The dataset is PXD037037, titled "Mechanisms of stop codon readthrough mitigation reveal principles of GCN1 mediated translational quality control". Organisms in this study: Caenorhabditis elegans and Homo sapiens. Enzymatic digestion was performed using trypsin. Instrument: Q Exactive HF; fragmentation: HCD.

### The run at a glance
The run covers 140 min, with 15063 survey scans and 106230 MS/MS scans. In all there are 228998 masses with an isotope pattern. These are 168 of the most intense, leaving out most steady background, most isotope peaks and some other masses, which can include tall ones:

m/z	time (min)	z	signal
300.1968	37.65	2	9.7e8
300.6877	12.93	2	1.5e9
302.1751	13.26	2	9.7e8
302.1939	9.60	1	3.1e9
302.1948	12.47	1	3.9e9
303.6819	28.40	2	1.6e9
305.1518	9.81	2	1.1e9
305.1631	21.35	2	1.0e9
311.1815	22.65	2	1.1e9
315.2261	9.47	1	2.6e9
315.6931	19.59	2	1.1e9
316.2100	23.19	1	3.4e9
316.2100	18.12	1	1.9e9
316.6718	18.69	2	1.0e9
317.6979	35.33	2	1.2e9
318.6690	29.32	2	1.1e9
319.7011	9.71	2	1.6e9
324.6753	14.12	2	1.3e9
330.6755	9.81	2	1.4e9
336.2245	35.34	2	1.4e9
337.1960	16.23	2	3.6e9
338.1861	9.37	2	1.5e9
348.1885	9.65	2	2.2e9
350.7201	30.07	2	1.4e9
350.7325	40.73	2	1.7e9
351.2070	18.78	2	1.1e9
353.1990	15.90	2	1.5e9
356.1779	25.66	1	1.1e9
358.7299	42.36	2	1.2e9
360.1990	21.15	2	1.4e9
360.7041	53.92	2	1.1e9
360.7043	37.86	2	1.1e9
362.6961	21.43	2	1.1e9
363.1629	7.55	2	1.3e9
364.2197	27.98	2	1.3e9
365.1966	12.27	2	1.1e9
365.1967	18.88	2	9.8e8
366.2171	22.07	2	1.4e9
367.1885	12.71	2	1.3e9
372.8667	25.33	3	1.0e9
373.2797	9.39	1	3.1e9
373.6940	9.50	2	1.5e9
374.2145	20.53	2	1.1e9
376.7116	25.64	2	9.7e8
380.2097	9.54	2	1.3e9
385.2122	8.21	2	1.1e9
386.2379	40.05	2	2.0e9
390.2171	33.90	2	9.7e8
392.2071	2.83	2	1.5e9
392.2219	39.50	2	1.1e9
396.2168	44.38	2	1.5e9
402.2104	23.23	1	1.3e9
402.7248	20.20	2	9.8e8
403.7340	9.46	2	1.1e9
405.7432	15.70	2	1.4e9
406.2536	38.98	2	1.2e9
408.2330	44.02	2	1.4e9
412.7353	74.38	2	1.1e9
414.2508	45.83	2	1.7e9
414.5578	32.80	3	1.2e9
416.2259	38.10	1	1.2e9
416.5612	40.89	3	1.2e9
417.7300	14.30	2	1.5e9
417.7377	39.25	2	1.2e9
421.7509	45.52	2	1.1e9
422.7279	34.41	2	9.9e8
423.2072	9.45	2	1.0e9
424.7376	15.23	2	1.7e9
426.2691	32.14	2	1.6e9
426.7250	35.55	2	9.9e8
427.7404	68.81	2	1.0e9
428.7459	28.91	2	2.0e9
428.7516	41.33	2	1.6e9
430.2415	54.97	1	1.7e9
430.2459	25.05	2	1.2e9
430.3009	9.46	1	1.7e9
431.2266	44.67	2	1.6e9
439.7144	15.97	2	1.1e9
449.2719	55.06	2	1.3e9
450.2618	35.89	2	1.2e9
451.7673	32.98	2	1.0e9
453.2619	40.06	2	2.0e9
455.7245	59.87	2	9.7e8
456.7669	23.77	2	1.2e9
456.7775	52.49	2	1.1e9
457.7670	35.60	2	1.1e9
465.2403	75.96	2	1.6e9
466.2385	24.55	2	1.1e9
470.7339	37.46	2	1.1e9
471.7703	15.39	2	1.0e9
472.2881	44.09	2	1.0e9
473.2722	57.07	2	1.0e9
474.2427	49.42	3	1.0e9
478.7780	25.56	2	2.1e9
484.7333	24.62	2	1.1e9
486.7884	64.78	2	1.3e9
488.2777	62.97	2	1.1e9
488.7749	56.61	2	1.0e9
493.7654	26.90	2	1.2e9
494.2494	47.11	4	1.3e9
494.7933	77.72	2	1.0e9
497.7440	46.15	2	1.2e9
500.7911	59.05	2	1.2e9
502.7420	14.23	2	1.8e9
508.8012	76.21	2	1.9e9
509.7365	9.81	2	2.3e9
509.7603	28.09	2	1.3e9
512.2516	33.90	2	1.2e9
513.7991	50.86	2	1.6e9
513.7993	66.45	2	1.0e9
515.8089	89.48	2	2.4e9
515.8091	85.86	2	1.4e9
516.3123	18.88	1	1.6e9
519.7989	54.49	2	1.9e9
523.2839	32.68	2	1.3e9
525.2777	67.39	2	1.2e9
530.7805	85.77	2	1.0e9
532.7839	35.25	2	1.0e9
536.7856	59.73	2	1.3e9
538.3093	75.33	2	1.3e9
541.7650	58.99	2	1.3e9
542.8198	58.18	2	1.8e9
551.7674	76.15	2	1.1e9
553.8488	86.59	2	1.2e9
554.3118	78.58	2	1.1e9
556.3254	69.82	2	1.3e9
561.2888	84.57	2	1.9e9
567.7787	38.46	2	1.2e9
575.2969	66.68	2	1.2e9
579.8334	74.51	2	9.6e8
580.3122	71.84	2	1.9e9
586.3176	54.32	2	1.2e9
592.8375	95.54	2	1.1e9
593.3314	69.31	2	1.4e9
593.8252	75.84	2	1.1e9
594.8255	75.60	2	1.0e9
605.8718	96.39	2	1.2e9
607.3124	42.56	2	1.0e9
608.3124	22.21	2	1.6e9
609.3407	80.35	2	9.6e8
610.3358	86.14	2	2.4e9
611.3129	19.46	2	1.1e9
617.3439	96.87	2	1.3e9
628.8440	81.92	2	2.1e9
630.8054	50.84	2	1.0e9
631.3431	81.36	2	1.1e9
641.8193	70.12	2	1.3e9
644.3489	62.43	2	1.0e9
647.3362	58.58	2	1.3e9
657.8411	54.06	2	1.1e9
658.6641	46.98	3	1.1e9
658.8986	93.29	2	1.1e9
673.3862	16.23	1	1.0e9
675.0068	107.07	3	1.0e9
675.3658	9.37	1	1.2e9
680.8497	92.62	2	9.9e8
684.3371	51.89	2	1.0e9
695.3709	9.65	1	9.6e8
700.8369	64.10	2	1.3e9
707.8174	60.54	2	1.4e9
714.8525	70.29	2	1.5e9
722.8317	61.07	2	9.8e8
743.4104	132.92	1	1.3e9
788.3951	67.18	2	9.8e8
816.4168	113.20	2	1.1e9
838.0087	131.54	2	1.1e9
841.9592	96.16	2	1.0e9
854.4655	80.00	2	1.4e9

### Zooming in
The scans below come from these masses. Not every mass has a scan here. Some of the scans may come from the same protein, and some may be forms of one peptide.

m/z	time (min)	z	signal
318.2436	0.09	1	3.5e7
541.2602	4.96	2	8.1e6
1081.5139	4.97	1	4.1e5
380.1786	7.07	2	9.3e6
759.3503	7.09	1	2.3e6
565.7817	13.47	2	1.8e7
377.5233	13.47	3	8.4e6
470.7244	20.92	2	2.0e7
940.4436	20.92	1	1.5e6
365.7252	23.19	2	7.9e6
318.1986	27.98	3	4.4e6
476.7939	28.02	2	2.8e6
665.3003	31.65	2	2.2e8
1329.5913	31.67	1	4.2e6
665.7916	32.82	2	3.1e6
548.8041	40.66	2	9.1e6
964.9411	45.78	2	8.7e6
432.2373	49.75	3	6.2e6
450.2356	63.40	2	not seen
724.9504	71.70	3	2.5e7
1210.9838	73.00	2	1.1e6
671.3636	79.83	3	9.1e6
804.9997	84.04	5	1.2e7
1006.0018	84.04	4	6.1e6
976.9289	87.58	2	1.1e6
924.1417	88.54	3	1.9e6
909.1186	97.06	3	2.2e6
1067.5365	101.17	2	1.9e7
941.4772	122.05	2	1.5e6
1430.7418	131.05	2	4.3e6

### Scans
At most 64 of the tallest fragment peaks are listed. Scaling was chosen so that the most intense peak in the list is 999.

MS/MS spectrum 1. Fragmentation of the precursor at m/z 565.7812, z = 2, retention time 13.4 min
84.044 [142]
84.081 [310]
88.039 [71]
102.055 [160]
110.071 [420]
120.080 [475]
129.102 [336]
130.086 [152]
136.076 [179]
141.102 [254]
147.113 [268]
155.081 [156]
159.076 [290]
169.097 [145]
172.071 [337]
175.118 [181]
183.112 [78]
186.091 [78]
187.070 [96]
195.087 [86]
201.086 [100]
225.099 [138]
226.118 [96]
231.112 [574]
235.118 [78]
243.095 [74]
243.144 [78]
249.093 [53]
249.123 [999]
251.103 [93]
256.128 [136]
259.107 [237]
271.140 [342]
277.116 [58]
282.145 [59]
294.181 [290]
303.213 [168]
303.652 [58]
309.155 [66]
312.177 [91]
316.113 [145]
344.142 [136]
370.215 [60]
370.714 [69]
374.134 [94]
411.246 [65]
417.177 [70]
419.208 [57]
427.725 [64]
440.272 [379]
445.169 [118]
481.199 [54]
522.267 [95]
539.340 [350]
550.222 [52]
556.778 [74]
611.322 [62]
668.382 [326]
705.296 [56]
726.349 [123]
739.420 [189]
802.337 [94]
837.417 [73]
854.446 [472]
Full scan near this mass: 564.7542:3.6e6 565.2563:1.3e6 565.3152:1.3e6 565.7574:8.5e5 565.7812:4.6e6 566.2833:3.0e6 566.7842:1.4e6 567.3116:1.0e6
Possible peptides:
* EFN[+0.9840]AEVHRK, 99%
Source protein: Large ribosomal subunit protein uL18 (RPL5, P46777, Homo sapiens)
Identified fragments: 84.044 = imm E-H2O; 84.081 = imm K-NH3; 102.055 = a1; 110.071 = imm H; 120.080 = imm F; 129.102 = y1-H2O; 130.086 = y1-NH3; 147.113 = y1; 159.076 = int N[+0.9840]A-CO; 187.070 = int N[+0.9840]A; 201.086 = int AE; 249.123 = a2; 259.107 = b2-H2O; 277.116 = b2; 303.213 = y2; 316.113 = int N[+0.9840]AE; 370.215 = y6++; 374.134 = b3-H2O; 427.725 = y7++; 440.272 = y3; 445.169 = b4-H2O; 539.340 = y4; 556.778 = prec-H2O++; 668.382 = y5; 739.420 = y6; 837.417 = y7-NH3; 854.446 = y7

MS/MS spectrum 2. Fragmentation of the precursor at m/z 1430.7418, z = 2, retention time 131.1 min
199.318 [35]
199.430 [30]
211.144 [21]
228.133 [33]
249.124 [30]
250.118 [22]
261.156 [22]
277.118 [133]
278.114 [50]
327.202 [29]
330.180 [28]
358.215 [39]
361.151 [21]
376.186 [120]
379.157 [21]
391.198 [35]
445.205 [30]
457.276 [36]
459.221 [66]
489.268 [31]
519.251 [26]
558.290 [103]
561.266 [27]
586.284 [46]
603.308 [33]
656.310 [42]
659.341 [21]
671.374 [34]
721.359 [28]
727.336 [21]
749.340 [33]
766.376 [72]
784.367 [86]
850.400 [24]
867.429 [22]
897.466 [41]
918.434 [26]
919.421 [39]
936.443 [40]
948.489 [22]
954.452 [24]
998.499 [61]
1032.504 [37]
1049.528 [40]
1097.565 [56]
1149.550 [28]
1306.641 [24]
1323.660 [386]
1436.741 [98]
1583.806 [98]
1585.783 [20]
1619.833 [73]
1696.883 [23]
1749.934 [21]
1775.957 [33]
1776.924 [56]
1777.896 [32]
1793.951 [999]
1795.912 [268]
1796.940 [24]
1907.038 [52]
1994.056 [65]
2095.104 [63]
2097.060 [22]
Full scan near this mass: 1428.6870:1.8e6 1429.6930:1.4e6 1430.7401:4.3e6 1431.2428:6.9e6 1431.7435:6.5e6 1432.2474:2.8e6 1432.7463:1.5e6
Possible peptides:
* FEVLNYTSIPIFLPEVTIGAHQTDR, 99%
Source protein: NADH dehydrogenase [ubiquinone] 1 alpha subcomplex subunit 10, mitochondrial (NDUFA10, O95299, Homo sapiens)
Identified fragments: 211.144 = int IP; 228.133 = int LN; 249.124 = a2; 250.118 = int NY-CO; 277.118 = b2; 278.114 = int NY; 327.202 = int VLN; 361.151 = int NYT-H2O; 376.186 = b3; 379.157 = int NYT; 391.198 = y3; 489.268 = b4; 519.251 = y4; 586.284 = b5-NH3; 603.308 = b5; 656.310 = y5; 727.336 = y6; 749.340 = b6-NH3; 766.376 = b6; 784.367 = y7; 850.400 = b7-NH3; 867.429 = b7; 936.443 = b8-H2O; 954.452 = b8; 998.499 = y9; 1049.528 = b9-H2O; 1097.565 = y10; 1306.641 = y12-NH3; 1323.660 = y12; 1436.741 = y13; 1583.806 = y14; 1696.883 = y15; 1775.957 = y16-H2O; 1776.924 = y16-NH3; 1793.951 = y16; 1907.038 = y17; 1994.056 = y18; 2095.104 = y19

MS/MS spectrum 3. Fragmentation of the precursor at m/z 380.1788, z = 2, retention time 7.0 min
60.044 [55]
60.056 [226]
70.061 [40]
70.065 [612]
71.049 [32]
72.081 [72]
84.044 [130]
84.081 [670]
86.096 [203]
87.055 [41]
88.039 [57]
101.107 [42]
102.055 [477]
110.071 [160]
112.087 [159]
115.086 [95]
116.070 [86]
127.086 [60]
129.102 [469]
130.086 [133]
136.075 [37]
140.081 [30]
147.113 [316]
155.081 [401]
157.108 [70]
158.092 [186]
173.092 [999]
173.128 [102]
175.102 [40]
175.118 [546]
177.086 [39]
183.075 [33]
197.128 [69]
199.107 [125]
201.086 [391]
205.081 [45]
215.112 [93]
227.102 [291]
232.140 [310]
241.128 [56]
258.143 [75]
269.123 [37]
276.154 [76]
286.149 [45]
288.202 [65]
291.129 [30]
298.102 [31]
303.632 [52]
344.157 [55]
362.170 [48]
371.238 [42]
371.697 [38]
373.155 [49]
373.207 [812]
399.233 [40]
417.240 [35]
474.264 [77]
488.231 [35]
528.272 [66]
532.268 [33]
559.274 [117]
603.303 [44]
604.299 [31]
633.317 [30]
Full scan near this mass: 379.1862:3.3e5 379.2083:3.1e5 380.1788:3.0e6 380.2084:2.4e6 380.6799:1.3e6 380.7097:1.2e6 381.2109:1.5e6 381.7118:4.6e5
Possible peptides:
* AEADPEK, 98%
Source protein: Translation initiation factor IF-2, mitochondrial (MTIF2, P46199, Homo sapiens)
Identified fragments: 70.065 = imm P; 84.044 = imm E-H2O; 84.081 = imm K-NH3; 88.039 = imm D; 101.107 = imm K; 102.055 = imm E; 129.102 = y1-H2O; 130.086 = y1-NH3; 147.113 = y1; 173.092 = a2; 183.075 = b2-H2O; 201.086 = b2; 258.143 = y2-H2O; 276.154 = y2; 373.207 = y3; 488.231 = y4; 559.274 = y5

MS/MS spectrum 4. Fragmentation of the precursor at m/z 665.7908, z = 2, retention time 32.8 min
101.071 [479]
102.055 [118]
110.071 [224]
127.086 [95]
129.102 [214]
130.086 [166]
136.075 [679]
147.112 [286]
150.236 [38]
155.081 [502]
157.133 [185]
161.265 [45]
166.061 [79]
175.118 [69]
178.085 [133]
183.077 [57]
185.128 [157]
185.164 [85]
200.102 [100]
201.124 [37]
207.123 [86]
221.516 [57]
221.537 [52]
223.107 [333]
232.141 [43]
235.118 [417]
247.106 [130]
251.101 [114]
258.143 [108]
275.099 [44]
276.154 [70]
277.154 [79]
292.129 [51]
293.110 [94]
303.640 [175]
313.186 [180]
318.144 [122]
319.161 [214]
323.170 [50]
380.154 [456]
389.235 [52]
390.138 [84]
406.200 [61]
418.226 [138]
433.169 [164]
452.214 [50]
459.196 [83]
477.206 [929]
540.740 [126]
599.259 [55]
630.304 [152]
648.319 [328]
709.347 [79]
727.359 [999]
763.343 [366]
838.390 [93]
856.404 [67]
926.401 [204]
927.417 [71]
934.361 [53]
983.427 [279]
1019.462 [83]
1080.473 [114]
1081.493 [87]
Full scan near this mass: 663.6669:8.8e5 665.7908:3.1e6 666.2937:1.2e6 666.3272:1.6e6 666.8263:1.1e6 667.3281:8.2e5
Possible peptides:
* YSPGYN[+0.9840]TEVGDK, 99%
Source protein: NADH dehydrogenase [ubiquinone] 1 alpha subcomplex subunit 10, mitochondrial (NDUFA10, O95299, Homo sapiens)
Identified fragments: 102.055 = imm E; 129.102 = y1-H2O; 130.086 = y1-NH3; 136.075 = imm Y; 147.112 = y1; 223.107 = a2; 251.101 = b2; 318.144 = int PGY; 319.161 = y3; 418.226 = y4; 433.169 = int PGYN[+0.9840]; 540.740 = y10++; 630.304 = y6-H2O; 648.319 = y6; 763.343 = y7; 926.401 = y8; 983.427 = y9; 1080.473 = y10

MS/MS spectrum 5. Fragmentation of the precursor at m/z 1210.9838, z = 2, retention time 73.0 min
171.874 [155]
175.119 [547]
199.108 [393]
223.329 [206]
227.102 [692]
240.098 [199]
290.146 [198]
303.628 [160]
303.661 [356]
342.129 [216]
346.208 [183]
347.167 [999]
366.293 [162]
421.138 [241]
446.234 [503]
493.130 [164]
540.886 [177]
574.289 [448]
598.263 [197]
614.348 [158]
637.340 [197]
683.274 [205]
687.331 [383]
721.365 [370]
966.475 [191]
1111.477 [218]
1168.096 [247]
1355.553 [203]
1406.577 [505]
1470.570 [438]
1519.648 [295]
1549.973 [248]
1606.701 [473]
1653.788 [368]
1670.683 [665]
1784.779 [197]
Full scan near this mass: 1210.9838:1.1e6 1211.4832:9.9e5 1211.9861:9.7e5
Possible peptides:
* TGM[+15.9949]DC[+57.0215]GLSLDEDNM[+15.9949]EFQVGDR, 99%
Source protein: Translation initiation factor IF-2, mitochondrial (MTIF2, P46199, Homo sapiens)
Identified fragments: 175.119 = y1; 290.146 = y2; 347.167 = y3; 421.138 = b4; 446.234 = y4; 574.289 = y5; 721.365 = y6; 1111.477 = y9; 1355.553 = y11; 1406.577 = y12-CH4SO; 1470.570 = y12; 1606.701 = y14-CH4SO; 1670.683 = y14

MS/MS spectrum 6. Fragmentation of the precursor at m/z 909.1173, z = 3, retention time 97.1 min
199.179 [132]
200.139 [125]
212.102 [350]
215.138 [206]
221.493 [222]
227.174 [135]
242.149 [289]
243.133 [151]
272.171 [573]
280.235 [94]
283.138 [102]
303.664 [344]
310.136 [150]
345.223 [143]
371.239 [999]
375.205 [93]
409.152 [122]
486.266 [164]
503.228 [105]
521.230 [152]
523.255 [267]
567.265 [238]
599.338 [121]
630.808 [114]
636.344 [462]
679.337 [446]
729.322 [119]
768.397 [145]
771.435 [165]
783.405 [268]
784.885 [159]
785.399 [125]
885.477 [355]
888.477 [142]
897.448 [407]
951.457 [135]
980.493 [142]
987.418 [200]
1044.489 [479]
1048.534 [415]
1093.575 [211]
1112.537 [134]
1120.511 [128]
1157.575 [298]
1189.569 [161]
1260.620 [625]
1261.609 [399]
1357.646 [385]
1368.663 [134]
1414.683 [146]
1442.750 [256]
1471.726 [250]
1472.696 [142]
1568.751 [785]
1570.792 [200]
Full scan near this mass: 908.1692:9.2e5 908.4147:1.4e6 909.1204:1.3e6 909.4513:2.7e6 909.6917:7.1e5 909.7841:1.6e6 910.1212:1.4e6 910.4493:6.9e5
Possible peptides:
* GTNHLLFNM[+15.9949]LPGGPPDYNTALDVPR, 99%
Source protein: Exostosin-2 (EXT2, Q93063, Homo sapiens)
Identified fragments: 199.179 = int LL-CO; 212.102 = int PGG; 227.174 = int LL; 272.171 = y2; 310.136 = int PPD; 371.239 = y3; 409.152 = int FNM[+15.9949]; 486.266 = y4; 521.230 = int PGGPPD; 523.255 = b5; 630.808 = y11++; 636.344 = b6; 679.337 = y12++; 771.435 = y7; 783.405 = b7; 784.885 = y15++; 885.477 = y8; 897.448 = b8; 980.493 = b9-CH4SO; 1044.489 = b9; 1048.534 = y9; 1093.575 = b10-CH4SO; 1157.575 = b10; 1260.620 = y11; 1368.663 = b13; 1414.683 = y13; 1471.726 = y14; 1568.751 = y15

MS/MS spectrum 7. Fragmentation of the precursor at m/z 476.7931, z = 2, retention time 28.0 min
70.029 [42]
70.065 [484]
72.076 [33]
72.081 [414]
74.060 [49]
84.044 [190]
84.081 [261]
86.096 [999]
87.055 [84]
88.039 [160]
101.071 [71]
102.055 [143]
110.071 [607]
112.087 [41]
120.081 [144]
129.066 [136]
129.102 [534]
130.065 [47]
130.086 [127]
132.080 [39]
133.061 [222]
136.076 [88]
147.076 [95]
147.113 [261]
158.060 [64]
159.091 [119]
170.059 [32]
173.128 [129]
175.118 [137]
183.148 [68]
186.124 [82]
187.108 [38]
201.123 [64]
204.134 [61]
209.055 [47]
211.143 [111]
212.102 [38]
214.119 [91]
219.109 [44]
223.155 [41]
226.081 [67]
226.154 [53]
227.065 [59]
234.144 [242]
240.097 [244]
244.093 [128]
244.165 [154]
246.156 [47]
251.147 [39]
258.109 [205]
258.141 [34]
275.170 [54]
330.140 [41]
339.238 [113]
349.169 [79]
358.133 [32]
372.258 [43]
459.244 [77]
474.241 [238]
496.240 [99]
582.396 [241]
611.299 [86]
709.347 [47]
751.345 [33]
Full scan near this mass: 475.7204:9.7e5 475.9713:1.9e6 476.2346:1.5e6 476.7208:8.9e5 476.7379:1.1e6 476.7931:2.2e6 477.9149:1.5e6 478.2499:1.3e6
Possible peptides:
* EQIPLKPK, 98%
Source protein: Translation initiation factor IF-2, mitochondrial (MTIF2, P46199, Homo sapiens)
Identified fragments: 70.065 = imm P; 84.044 = imm E-H2O; 84.081 = imm K-NH3; 86.096 = imm L/I; 101.071 = imm Q; 102.055 = a1; 129.102 = y1-H2O; 130.086 = y1-NH3; 147.113 = y1; 226.154 = y2-H2O; 240.097 = b2-H2O; 244.165 = y2; 258.109 = b2; 339.238 = int PLK; 372.258 = y3; 582.396 = y5

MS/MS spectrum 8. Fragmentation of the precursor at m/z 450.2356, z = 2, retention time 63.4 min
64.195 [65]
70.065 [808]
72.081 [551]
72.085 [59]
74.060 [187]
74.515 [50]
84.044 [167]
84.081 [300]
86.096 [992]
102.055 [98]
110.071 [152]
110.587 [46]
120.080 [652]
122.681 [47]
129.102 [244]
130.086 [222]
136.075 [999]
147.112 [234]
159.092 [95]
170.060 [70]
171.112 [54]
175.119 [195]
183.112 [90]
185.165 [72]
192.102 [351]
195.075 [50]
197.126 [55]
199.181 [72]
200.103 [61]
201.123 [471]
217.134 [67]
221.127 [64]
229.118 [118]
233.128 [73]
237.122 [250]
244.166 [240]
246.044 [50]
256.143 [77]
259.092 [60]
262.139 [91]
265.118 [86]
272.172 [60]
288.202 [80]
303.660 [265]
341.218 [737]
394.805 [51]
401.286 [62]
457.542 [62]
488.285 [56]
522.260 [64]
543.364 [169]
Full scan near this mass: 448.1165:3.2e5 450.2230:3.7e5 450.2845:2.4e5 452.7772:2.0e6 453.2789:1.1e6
Possible peptides:
* YTFFPPK, 95%
Source protein: Mitochondrial cardiolipin hydrolase (PLD6, Q8N2A8, Homo sapiens)
Identified fragments: 70.065 = imm P; 74.060 = imm T; 84.081 = imm K-NH3; 120.080 = imm F; 129.102 = y1-H2O; 130.086 = y1-NH3; 136.075 = imm Y; 147.112 = y1; 237.122 = a2; 244.166 = y2; 265.118 = b2; 341.218 = y3; 488.285 = y4

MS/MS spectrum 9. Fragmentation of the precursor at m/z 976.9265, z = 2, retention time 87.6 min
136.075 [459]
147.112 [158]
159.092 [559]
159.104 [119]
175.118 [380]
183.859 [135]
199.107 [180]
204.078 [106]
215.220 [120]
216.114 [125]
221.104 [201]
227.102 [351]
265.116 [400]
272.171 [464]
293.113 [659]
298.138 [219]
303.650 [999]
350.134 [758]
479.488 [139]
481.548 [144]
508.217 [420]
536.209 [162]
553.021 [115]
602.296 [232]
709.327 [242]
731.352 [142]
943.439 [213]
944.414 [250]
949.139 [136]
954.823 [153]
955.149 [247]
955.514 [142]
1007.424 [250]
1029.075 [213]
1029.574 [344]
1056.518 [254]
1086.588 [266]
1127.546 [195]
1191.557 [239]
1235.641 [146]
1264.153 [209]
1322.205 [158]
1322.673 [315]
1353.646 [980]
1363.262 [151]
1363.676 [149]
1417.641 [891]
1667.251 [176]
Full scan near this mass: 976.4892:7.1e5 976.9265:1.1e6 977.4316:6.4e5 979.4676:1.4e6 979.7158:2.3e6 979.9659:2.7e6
Possible peptides:
* YEGWPEALEM[+15.9949]EGC[+57.0215]IPR, 99%
Source protein: Protein FAM3A (FAM3A, P98173, Homo sapiens)
Identified fragments: 136.075 = imm Y; 159.092 = imm W; 175.118 = y1; 265.116 = a2; 272.171 = y2; 293.113 = b2; 298.138 = int PEA; 350.134 = b3; 508.217 = a4; 536.209 = b4; 709.327 = y12++; 731.352 = y6; 1007.424 = y8; 1056.518 = y9-CH4SO; 1127.546 = y10-CH4SO; 1191.557 = y10; 1353.646 = y12-CH4SO; 1417.641 = y12

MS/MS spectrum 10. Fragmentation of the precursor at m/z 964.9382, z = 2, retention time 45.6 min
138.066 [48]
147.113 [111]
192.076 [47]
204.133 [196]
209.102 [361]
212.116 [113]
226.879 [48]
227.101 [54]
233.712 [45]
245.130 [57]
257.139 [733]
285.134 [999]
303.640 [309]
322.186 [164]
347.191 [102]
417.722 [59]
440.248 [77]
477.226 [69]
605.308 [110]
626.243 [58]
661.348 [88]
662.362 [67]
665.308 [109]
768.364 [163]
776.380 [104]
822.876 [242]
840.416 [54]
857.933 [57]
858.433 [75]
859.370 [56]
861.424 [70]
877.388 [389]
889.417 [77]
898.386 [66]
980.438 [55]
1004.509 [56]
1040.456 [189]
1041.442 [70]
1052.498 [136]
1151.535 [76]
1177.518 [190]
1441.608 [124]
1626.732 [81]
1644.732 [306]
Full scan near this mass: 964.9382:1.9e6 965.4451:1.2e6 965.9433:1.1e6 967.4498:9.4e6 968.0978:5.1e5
Possible peptides:
* HFPEAGIHYPDSTTGDGK, 90%
Source protein: NADH dehydrogenase [ubiquinone] 1 alpha subcomplex subunit 10, mitochondrial (NDUFA10, O95299, Homo sapiens)
Identified fragments: 147.113 = y1; 204.133 = y2; 227.101 = int PE; 245.130 = int FP; 257.139 = a2; 285.134 = b2; 477.226 = y5; 665.308 = y7; 768.364 = b14-H2O++; 822.876 = y16++; 859.370 = y9-H2O; 877.388 = y9; 889.417 = b8; 1040.456 = y10; 1052.498 = b9; 1177.518 = y11; 1626.732 = y16-H2O; 1644.732 = y16

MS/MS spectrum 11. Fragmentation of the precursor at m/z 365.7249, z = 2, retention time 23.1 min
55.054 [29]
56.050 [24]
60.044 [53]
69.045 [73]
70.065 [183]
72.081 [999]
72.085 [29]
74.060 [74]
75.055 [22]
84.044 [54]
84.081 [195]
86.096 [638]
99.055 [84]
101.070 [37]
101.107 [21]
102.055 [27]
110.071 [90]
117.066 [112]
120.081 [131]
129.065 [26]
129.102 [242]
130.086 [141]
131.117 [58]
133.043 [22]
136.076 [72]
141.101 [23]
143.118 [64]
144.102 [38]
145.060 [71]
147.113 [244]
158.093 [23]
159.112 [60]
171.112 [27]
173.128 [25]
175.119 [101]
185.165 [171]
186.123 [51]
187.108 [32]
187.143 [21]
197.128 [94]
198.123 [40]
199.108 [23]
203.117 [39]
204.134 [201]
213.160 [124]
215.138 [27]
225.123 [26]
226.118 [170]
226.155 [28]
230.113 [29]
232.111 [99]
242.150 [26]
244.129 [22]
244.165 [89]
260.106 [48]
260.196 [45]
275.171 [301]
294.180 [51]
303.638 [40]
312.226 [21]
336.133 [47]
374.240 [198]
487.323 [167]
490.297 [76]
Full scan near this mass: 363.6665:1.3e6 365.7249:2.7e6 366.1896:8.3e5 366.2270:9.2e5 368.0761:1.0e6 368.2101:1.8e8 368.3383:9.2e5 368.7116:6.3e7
Possible peptides:
* GSVLVAGK, 99%
Source protein: Translation initiation factor IF-2, mitochondrial (MTIF2, P46199, Homo sapiens)
Identified fragments: 60.044 = imm S; 72.081 = imm V; 84.081 = imm K-NH3; 86.096 = imm L/I; 101.070 = int AG-CO; 101.107 = imm K; 117.066 = a2; 129.065 = int AG; 129.102 = y1-H2O; 130.086 = y1-NH3; 143.118 = int VA-CO; 145.060 = b2; 147.113 = y1; 171.112 = int VA; 185.165 = int VL-CO; 186.123 = y2-H2O; 187.108 = y2-NH3; 204.134 = y2; 213.160 = int VL; 226.118 = b3-H2O; 244.129 = b3; 244.165 = y5++; 275.171 = y3; 312.226 = int VLV; 374.240 = y4; 487.323 = y5

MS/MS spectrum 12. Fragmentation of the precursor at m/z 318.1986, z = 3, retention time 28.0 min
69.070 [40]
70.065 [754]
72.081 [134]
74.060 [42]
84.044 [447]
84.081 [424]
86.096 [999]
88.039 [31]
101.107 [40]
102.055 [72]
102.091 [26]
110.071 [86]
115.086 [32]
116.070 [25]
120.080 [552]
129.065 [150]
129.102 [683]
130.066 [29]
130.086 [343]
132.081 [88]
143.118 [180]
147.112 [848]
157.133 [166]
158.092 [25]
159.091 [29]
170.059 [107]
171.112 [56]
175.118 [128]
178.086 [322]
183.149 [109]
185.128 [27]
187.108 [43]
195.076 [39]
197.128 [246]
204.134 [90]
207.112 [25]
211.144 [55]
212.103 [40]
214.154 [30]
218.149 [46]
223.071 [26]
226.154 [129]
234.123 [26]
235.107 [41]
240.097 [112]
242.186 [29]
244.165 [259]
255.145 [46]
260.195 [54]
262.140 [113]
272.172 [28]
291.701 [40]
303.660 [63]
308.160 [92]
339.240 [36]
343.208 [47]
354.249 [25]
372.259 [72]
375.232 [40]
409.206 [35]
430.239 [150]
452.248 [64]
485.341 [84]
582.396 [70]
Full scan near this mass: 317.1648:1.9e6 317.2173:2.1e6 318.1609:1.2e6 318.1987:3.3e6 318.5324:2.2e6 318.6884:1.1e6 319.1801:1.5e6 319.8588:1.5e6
Same neutral mass as scan 7, at another charge and at about the same time. Recurring here: that scan's y1, y2, y3 and y5.
Possible peptides:
* EQIPLKPK, 98%
Source protein: Translation initiation factor IF-2, mitochondrial (MTIF2, P46199, Homo sapiens)
Identified fragments: 70.065 = imm P; 74.060 = y1++; 84.044 = imm E-H2O; 84.081 = imm K-NH3; 86.096 = imm L/I; 101.107 = imm K; 102.055 = a1; 129.102 = y1-H2O; 130.086 = y1-NH3; 147.112 = y1; 226.154 = y2-H2O; 240.097 = b2-H2O; 244.165 = y2; 291.701 = y5++; 339.240 = int PLK; 354.249 = y3-H2O; 372.259 = y3; 485.341 = y4; 582.396 = y5

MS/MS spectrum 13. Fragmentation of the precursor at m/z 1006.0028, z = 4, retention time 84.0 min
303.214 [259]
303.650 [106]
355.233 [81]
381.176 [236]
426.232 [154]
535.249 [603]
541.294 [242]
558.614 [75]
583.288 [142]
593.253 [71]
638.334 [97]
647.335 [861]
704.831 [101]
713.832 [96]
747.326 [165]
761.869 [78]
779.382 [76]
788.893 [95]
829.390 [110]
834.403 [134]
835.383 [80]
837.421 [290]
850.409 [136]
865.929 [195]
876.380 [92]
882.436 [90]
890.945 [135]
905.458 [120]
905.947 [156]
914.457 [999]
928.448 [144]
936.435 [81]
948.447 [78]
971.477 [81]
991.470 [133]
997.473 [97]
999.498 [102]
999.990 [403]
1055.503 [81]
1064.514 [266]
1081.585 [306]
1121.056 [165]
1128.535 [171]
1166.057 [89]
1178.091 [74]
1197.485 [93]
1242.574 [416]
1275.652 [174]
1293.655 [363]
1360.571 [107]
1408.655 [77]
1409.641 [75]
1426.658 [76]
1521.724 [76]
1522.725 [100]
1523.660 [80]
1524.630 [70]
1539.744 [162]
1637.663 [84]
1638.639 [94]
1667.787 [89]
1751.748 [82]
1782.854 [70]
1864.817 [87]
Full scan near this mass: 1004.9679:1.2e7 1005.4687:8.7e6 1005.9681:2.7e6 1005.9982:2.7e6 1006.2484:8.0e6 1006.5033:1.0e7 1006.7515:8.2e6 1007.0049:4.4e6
Possible peptides:
* SEGTFGIHVAENPSIQLLEGNPGPPADPDGGPRPQADRK, 99%
Source protein: Mitochondrial antiviral-signaling protein (MAVS, Q7Z434, Homo sapiens)
Identified fragments: 303.214 = y2; 355.233 = int IQL; 381.176 = int PPAD; 426.232 = int PSIQ; 535.249 = int PGPPAD; 541.294 = y10++; 558.614 = y16+++; 593.253 = int PPADPD; 638.334 = y12-H2O++; 647.335 = y12++; 704.831 = b14-H2O++; 713.832 = b14++; 788.893 = y15++; 829.390 = b8; 834.403 = b16++; 837.421 = y16++; 865.929 = y17++; 882.436 = b17-NH3++; 890.945 = b17++; 905.458 = y18-H2O++; 905.947 = y18-NH3++; 914.457 = y18++; 928.448 = b9; 971.477 = y19++; 991.470 = y20-NH3++; 999.990 = y20++; 1055.503 = y21-H2O++; 1064.514 = y21++; 1081.585 = y10; 1121.056 = y22++; 1128.535 = b11; 1166.057 = b23-NH3++; 1242.574 = b12; 1275.652 = y12-H2O; 1293.655 = y12; 1408.655 = b14-H2O; 1409.641 = b14-NH3; 1426.658 = b14; 1521.724 = b15-H2O; 1522.725 = b15-NH3; 1539.744 = b15; 1667.787 = b16

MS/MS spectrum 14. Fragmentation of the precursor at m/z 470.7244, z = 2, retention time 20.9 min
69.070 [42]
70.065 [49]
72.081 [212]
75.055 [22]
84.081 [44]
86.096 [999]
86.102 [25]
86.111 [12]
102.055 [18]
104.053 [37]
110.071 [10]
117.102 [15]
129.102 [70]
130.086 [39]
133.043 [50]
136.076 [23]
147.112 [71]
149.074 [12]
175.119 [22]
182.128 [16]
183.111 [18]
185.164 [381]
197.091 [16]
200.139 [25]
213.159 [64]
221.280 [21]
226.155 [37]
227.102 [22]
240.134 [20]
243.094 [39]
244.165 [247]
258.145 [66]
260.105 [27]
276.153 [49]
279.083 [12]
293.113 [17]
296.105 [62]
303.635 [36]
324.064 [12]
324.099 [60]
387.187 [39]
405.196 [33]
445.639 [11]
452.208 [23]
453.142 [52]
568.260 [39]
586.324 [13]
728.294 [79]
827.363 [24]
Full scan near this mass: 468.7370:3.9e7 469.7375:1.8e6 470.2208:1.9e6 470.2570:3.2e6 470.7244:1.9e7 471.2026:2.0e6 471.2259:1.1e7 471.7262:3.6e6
Possible peptides:
* IVC[+57.0215]YEEK, 99%
Source protein: Translation initiation factor IF-2, mitochondrial (MTIF2, P46199, Homo sapiens)
Identified fragments: 72.081 = imm V; 84.081 = imm K-NH3; 86.096 = imm L/I; 102.055 = imm E; 129.102 = y1-H2O; 130.086 = y1-NH3; 133.043 = imm C(cam); 136.076 = imm Y; 147.112 = y1; 185.164 = a2; 213.159 = b2; 258.145 = y2-H2O; 260.105 = int VC[+57.0215]; 276.153 = y2; 293.113 = int YE; 296.105 = int C[+57.0215]Y-CO; 324.099 = int C[+57.0215]Y; 387.187 = y3-H2O; 405.196 = y3; 453.142 = int C[+57.0215]YE; 568.260 = y4; 728.294 = y5; 827.363 = y6

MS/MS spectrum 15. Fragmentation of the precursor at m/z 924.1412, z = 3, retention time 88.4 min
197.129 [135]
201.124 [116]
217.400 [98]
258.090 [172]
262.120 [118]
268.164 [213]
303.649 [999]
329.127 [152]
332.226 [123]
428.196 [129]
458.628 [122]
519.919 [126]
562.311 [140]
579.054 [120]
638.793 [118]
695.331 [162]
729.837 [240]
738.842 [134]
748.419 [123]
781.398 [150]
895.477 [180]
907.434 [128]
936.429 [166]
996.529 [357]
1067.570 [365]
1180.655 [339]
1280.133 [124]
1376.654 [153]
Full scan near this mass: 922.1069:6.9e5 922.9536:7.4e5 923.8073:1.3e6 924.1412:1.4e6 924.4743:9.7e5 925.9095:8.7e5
Possible peptides:
* LPC[+57.0215]AVEEHPVGEASILATFSVTEGKK isolated at M+1, 90%
Source protein: Translation initiation factor IF-2, mitochondrial (MTIF2, P46199, Homo sapiens)
Identified fragments: 197.129 = int PV; 201.124 = int SI; 258.090 = int PC[+57.0215]; 329.127 = int PC[+57.0215]A; 332.226 = y3; 428.196 = int PC[+57.0215]AV; 562.311 = y5; 695.331 = b13++; 729.837 = b14-H2O++; 738.842 = b14++; 748.419 = y7; 895.477 = y8; 936.429 = b8; 996.529 = y9; 1067.570 = y10; 1180.655 = y11; 1280.133 = y24++

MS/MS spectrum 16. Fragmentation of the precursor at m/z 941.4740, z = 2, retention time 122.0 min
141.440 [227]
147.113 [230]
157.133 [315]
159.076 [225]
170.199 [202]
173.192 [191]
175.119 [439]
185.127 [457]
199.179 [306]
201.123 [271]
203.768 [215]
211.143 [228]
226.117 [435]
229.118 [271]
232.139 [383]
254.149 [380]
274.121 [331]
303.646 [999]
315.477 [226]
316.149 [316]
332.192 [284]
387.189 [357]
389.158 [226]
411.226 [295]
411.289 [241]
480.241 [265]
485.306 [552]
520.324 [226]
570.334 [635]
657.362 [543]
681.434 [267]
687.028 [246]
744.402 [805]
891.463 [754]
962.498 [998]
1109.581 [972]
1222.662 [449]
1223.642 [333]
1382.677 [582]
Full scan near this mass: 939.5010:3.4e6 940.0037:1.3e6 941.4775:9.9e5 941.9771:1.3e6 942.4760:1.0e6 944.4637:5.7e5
Possible peptides:
* ASLDLC[+57.0215]LFAFSSPQLGR, 99%
Source protein: Mitochondrial cardiolipin hydrolase (PLD6, Q8N2A8, Homo sapiens)
Identified fragments: 159.076 = b2; 175.119 = y1; 201.123 = int SL; 226.117 = int PQ; 229.118 = int LD; 232.139 = y2; 254.149 = b3-H2O; 274.121 = int LC[+57.0215]; 316.149 = int SLD; 387.189 = b4; 570.334 = y5; 657.362 = y6; 744.402 = y7; 891.463 = y8; 962.498 = y9; 1109.581 = y10; 1222.662 = y11; 1382.677 = y12

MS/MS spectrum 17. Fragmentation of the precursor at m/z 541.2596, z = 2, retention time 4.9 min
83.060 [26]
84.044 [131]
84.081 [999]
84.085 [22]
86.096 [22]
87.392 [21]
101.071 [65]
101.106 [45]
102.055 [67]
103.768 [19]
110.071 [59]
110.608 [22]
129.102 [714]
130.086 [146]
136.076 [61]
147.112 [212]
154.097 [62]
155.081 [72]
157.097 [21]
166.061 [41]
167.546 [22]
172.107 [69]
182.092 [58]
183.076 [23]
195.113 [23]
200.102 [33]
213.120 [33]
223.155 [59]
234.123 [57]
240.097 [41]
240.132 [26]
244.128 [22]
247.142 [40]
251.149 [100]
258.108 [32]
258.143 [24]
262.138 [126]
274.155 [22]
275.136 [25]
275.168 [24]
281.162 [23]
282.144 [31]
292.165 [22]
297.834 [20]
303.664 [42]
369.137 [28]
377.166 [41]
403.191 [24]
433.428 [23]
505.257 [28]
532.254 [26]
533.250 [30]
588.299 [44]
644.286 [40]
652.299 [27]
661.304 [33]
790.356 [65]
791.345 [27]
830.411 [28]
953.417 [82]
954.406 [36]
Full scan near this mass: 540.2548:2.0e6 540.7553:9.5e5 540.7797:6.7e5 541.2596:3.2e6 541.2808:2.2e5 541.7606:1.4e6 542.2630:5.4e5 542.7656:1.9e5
Possible peptides:
* KYEQEQEK, 99%
Source protein: Translation initiation factor IF-2, mitochondrial (MTIF2, P46199, Homo sapiens)
Identified fragments: 84.044 = imm E-H2O; 84.081 = imm K-NH3; 101.071 = imm Q; 101.106 = a1; 102.055 = imm E; 129.102 = y1-H2O; 130.086 = y1-NH3; 136.076 = imm Y; 147.112 = y1; 258.143 = y2-H2O; 274.155 = b2-H2O; 275.136 = b4++; 292.165 = b2; 403.191 = b3-H2O; 532.254 = prec-H2O++; 533.250 = y4; 644.286 = y5-NH3; 790.356 = y6; 953.417 = y7

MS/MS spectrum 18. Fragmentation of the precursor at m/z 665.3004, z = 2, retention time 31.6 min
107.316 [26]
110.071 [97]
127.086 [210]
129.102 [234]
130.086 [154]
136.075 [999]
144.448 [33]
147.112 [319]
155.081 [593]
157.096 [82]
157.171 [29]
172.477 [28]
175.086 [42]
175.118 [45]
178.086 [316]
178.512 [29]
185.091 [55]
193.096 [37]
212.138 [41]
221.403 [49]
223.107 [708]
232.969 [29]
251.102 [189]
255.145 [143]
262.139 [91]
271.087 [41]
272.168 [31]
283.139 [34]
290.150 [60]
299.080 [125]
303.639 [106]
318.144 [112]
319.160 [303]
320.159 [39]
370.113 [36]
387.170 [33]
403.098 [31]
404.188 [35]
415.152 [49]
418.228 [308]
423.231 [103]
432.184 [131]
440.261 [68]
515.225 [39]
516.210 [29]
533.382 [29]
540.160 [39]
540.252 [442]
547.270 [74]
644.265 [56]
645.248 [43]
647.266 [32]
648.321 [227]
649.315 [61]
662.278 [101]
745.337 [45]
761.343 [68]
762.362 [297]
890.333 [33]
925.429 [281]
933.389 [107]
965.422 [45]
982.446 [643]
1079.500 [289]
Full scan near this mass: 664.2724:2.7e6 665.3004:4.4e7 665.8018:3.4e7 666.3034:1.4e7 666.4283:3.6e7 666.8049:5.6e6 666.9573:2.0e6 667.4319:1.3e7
Compared with scan 4, this peptide measures about 0.98 Da lighter. Recurring here: scan 4's b2, y1, y3, y4 and y6. Moved by the same mass, divided by the ion's charge: that scan's y7 to 762.362, y8 to 925.429, y9 to 982.446, y10 to 1079.500, y10++ to 540.252.
Possible peptides:
* YSPGYNTEVGDK, 99%
Source protein: NADH dehydrogenase [ubiquinone] 1 alpha subcomplex subunit 10, mitochondrial (NDUFA10, O95299, Homo sapiens)
Identified fragments: 127.086 = int PG-CO; 129.102 = y1-H2O; 130.086 = y1-NH3; 136.075 = imm Y; 147.112 = y1; 155.081 = int PG; 157.096 = int VG; 185.091 = int SP; 223.107 = a2; 251.102 = b2; 262.139 = y2; 318.144 = int PGY; 319.160 = y3; 320.159 = a3; 387.170 = b4-H2O; 418.228 = y4; 432.184 = int PGYN; 540.252 = y10++; 547.270 = y5; 648.321 = y6; 662.278 = int PGYNTE; 745.337 = y7-NH3; 762.362 = y7; 925.429 = y8; 965.422 = y9-NH3; 982.446 = y9; 1079.500 = y10

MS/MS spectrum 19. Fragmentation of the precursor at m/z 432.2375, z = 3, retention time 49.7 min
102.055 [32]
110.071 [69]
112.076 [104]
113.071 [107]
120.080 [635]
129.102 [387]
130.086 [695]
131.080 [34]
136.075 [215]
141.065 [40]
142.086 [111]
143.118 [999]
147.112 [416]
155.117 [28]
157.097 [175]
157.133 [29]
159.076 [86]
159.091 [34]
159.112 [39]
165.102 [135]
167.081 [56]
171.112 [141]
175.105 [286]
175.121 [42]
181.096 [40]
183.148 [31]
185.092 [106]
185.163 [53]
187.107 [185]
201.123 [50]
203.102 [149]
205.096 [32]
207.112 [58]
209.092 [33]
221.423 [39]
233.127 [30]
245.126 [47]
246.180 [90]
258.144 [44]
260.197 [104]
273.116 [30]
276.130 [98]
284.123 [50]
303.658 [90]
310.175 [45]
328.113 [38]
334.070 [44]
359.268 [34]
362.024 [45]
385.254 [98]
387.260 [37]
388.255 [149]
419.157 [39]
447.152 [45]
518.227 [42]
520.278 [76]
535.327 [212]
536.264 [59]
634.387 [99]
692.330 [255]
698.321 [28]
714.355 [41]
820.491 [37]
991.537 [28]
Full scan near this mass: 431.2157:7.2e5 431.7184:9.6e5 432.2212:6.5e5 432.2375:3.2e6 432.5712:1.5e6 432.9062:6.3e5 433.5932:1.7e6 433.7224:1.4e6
Possible peptides:
* TTTGNK[+58.0055]VFGALK, 75%
Source protein: Large ribosomal subunit protein uL18 (RPL5, P46777, Homo sapiens), if the peptide is right
Identified fragments: 120.080 = imm F; 129.102 = y1-H2O; 130.086 = y1-NH3; 147.112 = y1; 175.105 = a2; 185.092 = b2-H2O; 203.102 = b2; 260.197 = y2; 388.255 = y4; 535.327 = y5; 634.387 = y6; 820.491 = y7

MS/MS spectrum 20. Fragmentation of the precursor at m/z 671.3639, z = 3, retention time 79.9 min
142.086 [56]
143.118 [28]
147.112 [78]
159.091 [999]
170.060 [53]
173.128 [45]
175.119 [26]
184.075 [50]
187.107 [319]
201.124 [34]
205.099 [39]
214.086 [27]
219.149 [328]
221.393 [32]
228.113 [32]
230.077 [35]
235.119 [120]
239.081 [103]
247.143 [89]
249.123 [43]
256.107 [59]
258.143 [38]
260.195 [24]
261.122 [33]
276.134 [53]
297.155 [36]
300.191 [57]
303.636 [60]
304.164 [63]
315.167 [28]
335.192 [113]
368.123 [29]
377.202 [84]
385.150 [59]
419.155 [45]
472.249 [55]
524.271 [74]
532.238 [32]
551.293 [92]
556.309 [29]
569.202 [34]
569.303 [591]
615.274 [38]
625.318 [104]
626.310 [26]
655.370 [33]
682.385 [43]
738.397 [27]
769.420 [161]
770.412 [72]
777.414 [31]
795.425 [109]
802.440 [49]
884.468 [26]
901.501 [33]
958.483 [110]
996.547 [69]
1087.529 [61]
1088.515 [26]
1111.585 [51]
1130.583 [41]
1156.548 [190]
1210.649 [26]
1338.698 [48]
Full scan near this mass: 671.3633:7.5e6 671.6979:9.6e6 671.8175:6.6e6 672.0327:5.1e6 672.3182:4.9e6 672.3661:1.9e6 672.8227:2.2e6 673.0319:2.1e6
Possible peptides:
* VFGALK[+58.0055]GAVDGGLSIPHSTK, 70%
Source protein: Large ribosomal subunit protein uL18 (RPL5, P46777, Homo sapiens), if the peptide is right
Identified fragments: 147.112 = y1; 219.149 = a2; 228.113 = y4-NH3++; 230.077 = int DGG; 247.143 = b2; 258.143 = int GLS; 276.134 = int FGA; 304.164 = b3; 315.167 = int K[+58.0055]GA; 335.192 = y3; 472.249 = y4; 551.293 = y5-H2O; 569.303 = y5; 682.385 = y6; 769.420 = y7; 802.440 = b8; 901.501 = b9; 996.547 = y10; 1111.585 = y11; 1130.583 = b12; 1210.649 = y12; 1338.698 = y14

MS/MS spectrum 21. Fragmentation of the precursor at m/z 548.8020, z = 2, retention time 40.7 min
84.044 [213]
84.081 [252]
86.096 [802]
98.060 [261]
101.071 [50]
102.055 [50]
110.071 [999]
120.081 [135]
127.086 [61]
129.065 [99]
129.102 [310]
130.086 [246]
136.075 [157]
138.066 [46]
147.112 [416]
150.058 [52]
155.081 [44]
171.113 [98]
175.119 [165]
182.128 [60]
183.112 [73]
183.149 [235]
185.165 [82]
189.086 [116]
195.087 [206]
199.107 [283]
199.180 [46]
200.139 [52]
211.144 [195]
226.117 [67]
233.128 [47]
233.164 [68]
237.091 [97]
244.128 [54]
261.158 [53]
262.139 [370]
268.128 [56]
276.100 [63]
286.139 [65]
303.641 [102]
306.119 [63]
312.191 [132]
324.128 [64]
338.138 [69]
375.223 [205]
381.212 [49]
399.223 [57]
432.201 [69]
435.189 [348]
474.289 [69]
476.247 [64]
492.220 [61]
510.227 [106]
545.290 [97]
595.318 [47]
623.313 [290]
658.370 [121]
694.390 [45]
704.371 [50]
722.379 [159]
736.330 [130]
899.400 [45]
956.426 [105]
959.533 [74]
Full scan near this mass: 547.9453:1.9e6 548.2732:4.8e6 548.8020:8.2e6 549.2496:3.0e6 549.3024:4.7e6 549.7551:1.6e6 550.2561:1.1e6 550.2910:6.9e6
Possible peptides:
* HGESVLVLDK, 99%
Source protein: Exostosin-2 (EXT2, Q93063, Homo sapiens)
Identified fragments: 84.044 = imm E-H2O; 84.081 = imm K-NH3; 86.096 = imm L/I; 102.055 = imm E; 110.071 = imm H; 129.102 = y1-H2O; 130.086 = y1-NH3; 147.112 = y1; 195.087 = b2; 244.128 = y2-H2O; 262.139 = y2; 306.119 = b3-H2O; 324.128 = b3; 375.223 = y3; 474.289 = y4; 492.220 = b5-H2O; 510.227 = b5; 595.318 = a6; 623.313 = b6; 694.390 = a7; 704.371 = b7-H2O; 722.379 = b7; 959.533 = y9

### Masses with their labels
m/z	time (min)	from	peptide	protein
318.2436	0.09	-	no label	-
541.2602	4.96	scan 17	KYEQEQEK	MTIF2
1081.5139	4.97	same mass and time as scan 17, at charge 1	KYEQEQEK	MTIF2
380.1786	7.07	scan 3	AEADPEK	MTIF2
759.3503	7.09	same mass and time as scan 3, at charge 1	AEADPEK	MTIF2
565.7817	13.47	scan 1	EFN[+0.9840]AEVHRK	RPL5
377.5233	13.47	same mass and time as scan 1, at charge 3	EFN[+0.9840]AEVHRK	RPL5
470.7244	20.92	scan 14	IVC[+57.0215]YEEK	MTIF2
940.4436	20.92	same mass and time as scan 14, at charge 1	IVC[+57.0215]YEEK	MTIF2
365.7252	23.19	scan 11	GSVLVAGK	MTIF2
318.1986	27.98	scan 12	EQIPLKPK	MTIF2
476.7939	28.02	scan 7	EQIPLKPK	MTIF2
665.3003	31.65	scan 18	YSPGYNTEVGDK	NDUFA10
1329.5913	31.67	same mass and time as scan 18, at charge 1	YSPGYNTEVGDK	NDUFA10
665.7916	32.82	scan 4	YSPGYN[+0.9840]TEVGDK	NDUFA10
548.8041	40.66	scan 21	HGESVLVLDK	EXT2
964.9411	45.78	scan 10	HFPEAGIHYPDSTTGDGK	NDUFA10
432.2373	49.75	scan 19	TTTGNK[+58.0055]VFGALK (uncertain)	RPL5, if the peptide is right
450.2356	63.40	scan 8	YTFFPPK	PLD6
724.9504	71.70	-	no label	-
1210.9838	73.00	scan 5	TGM[+15.9949]DC[+57.0215]GLSLDEDNM[+15.9949]EFQVGDR	MTIF2
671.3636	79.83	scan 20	VFGALK[+58.0055]GAVDGGLSIPHSTK (uncertain)	RPL5, if the peptide is right
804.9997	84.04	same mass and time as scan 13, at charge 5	SEGTFGIHVAENPSIQLLEGNPGPPADPDGGPRPQADRK	MAVS
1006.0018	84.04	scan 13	SEGTFGIHVAENPSIQLLEGNPGPPADPDGGPRPQADRK	MAVS
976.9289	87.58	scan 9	YEGWPEALEM[+15.9949]EGC[+57.0215]IPR	FAM3A
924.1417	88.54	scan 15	LPC[+57.0215]AVEEHPVGEASILATFSVTEGKK isolated at M+1	MTIF2
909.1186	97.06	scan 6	GTNHLLFNM[+15.9949]LPGGPPDYNTALDVPR	EXT2
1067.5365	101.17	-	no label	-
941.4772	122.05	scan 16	ASLDLC[+57.0215]LFAFSSPQLGR	PLD6
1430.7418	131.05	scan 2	FEVLNYTSIPIFLPEVTIGAHQTDR	NDUFA10

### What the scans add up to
- Scans 2, 4, 10 and 18: 3 peptides of NADH dehydrogenase [ubiquinone] 1 alpha subcomplex subunit 10, mitochondrial (NDUFA10, O95299, Homo sapiens). These scans cover residues 85-102, 302-326 and 339-350 of its 355 residues.
- Scans 3, 5, 7, 11, 12, 14, 15 and 17: 7 peptides of Translation initiation factor IF-2, mitochondrial (MTIF2, P46199, Homo sapiens). These scans cover residues 293-299, 384-391, 448-455, 499-506, 614-639 and 688-715 of its 727 residues.
- Scans 6 and 21: 2 peptides of Exostosin-2 (EXT2, Q93063, Homo sapiens). These scans cover residues 183-207 and 276-285 of its 718 residues.
- Scans 8 and 16: 2 peptides of Mitochondrial cardiolipin hydrolase (PLD6, Q8N2A8, Homo sapiens). These scans cover residues 92-108 and 214-220 of its 252 residues.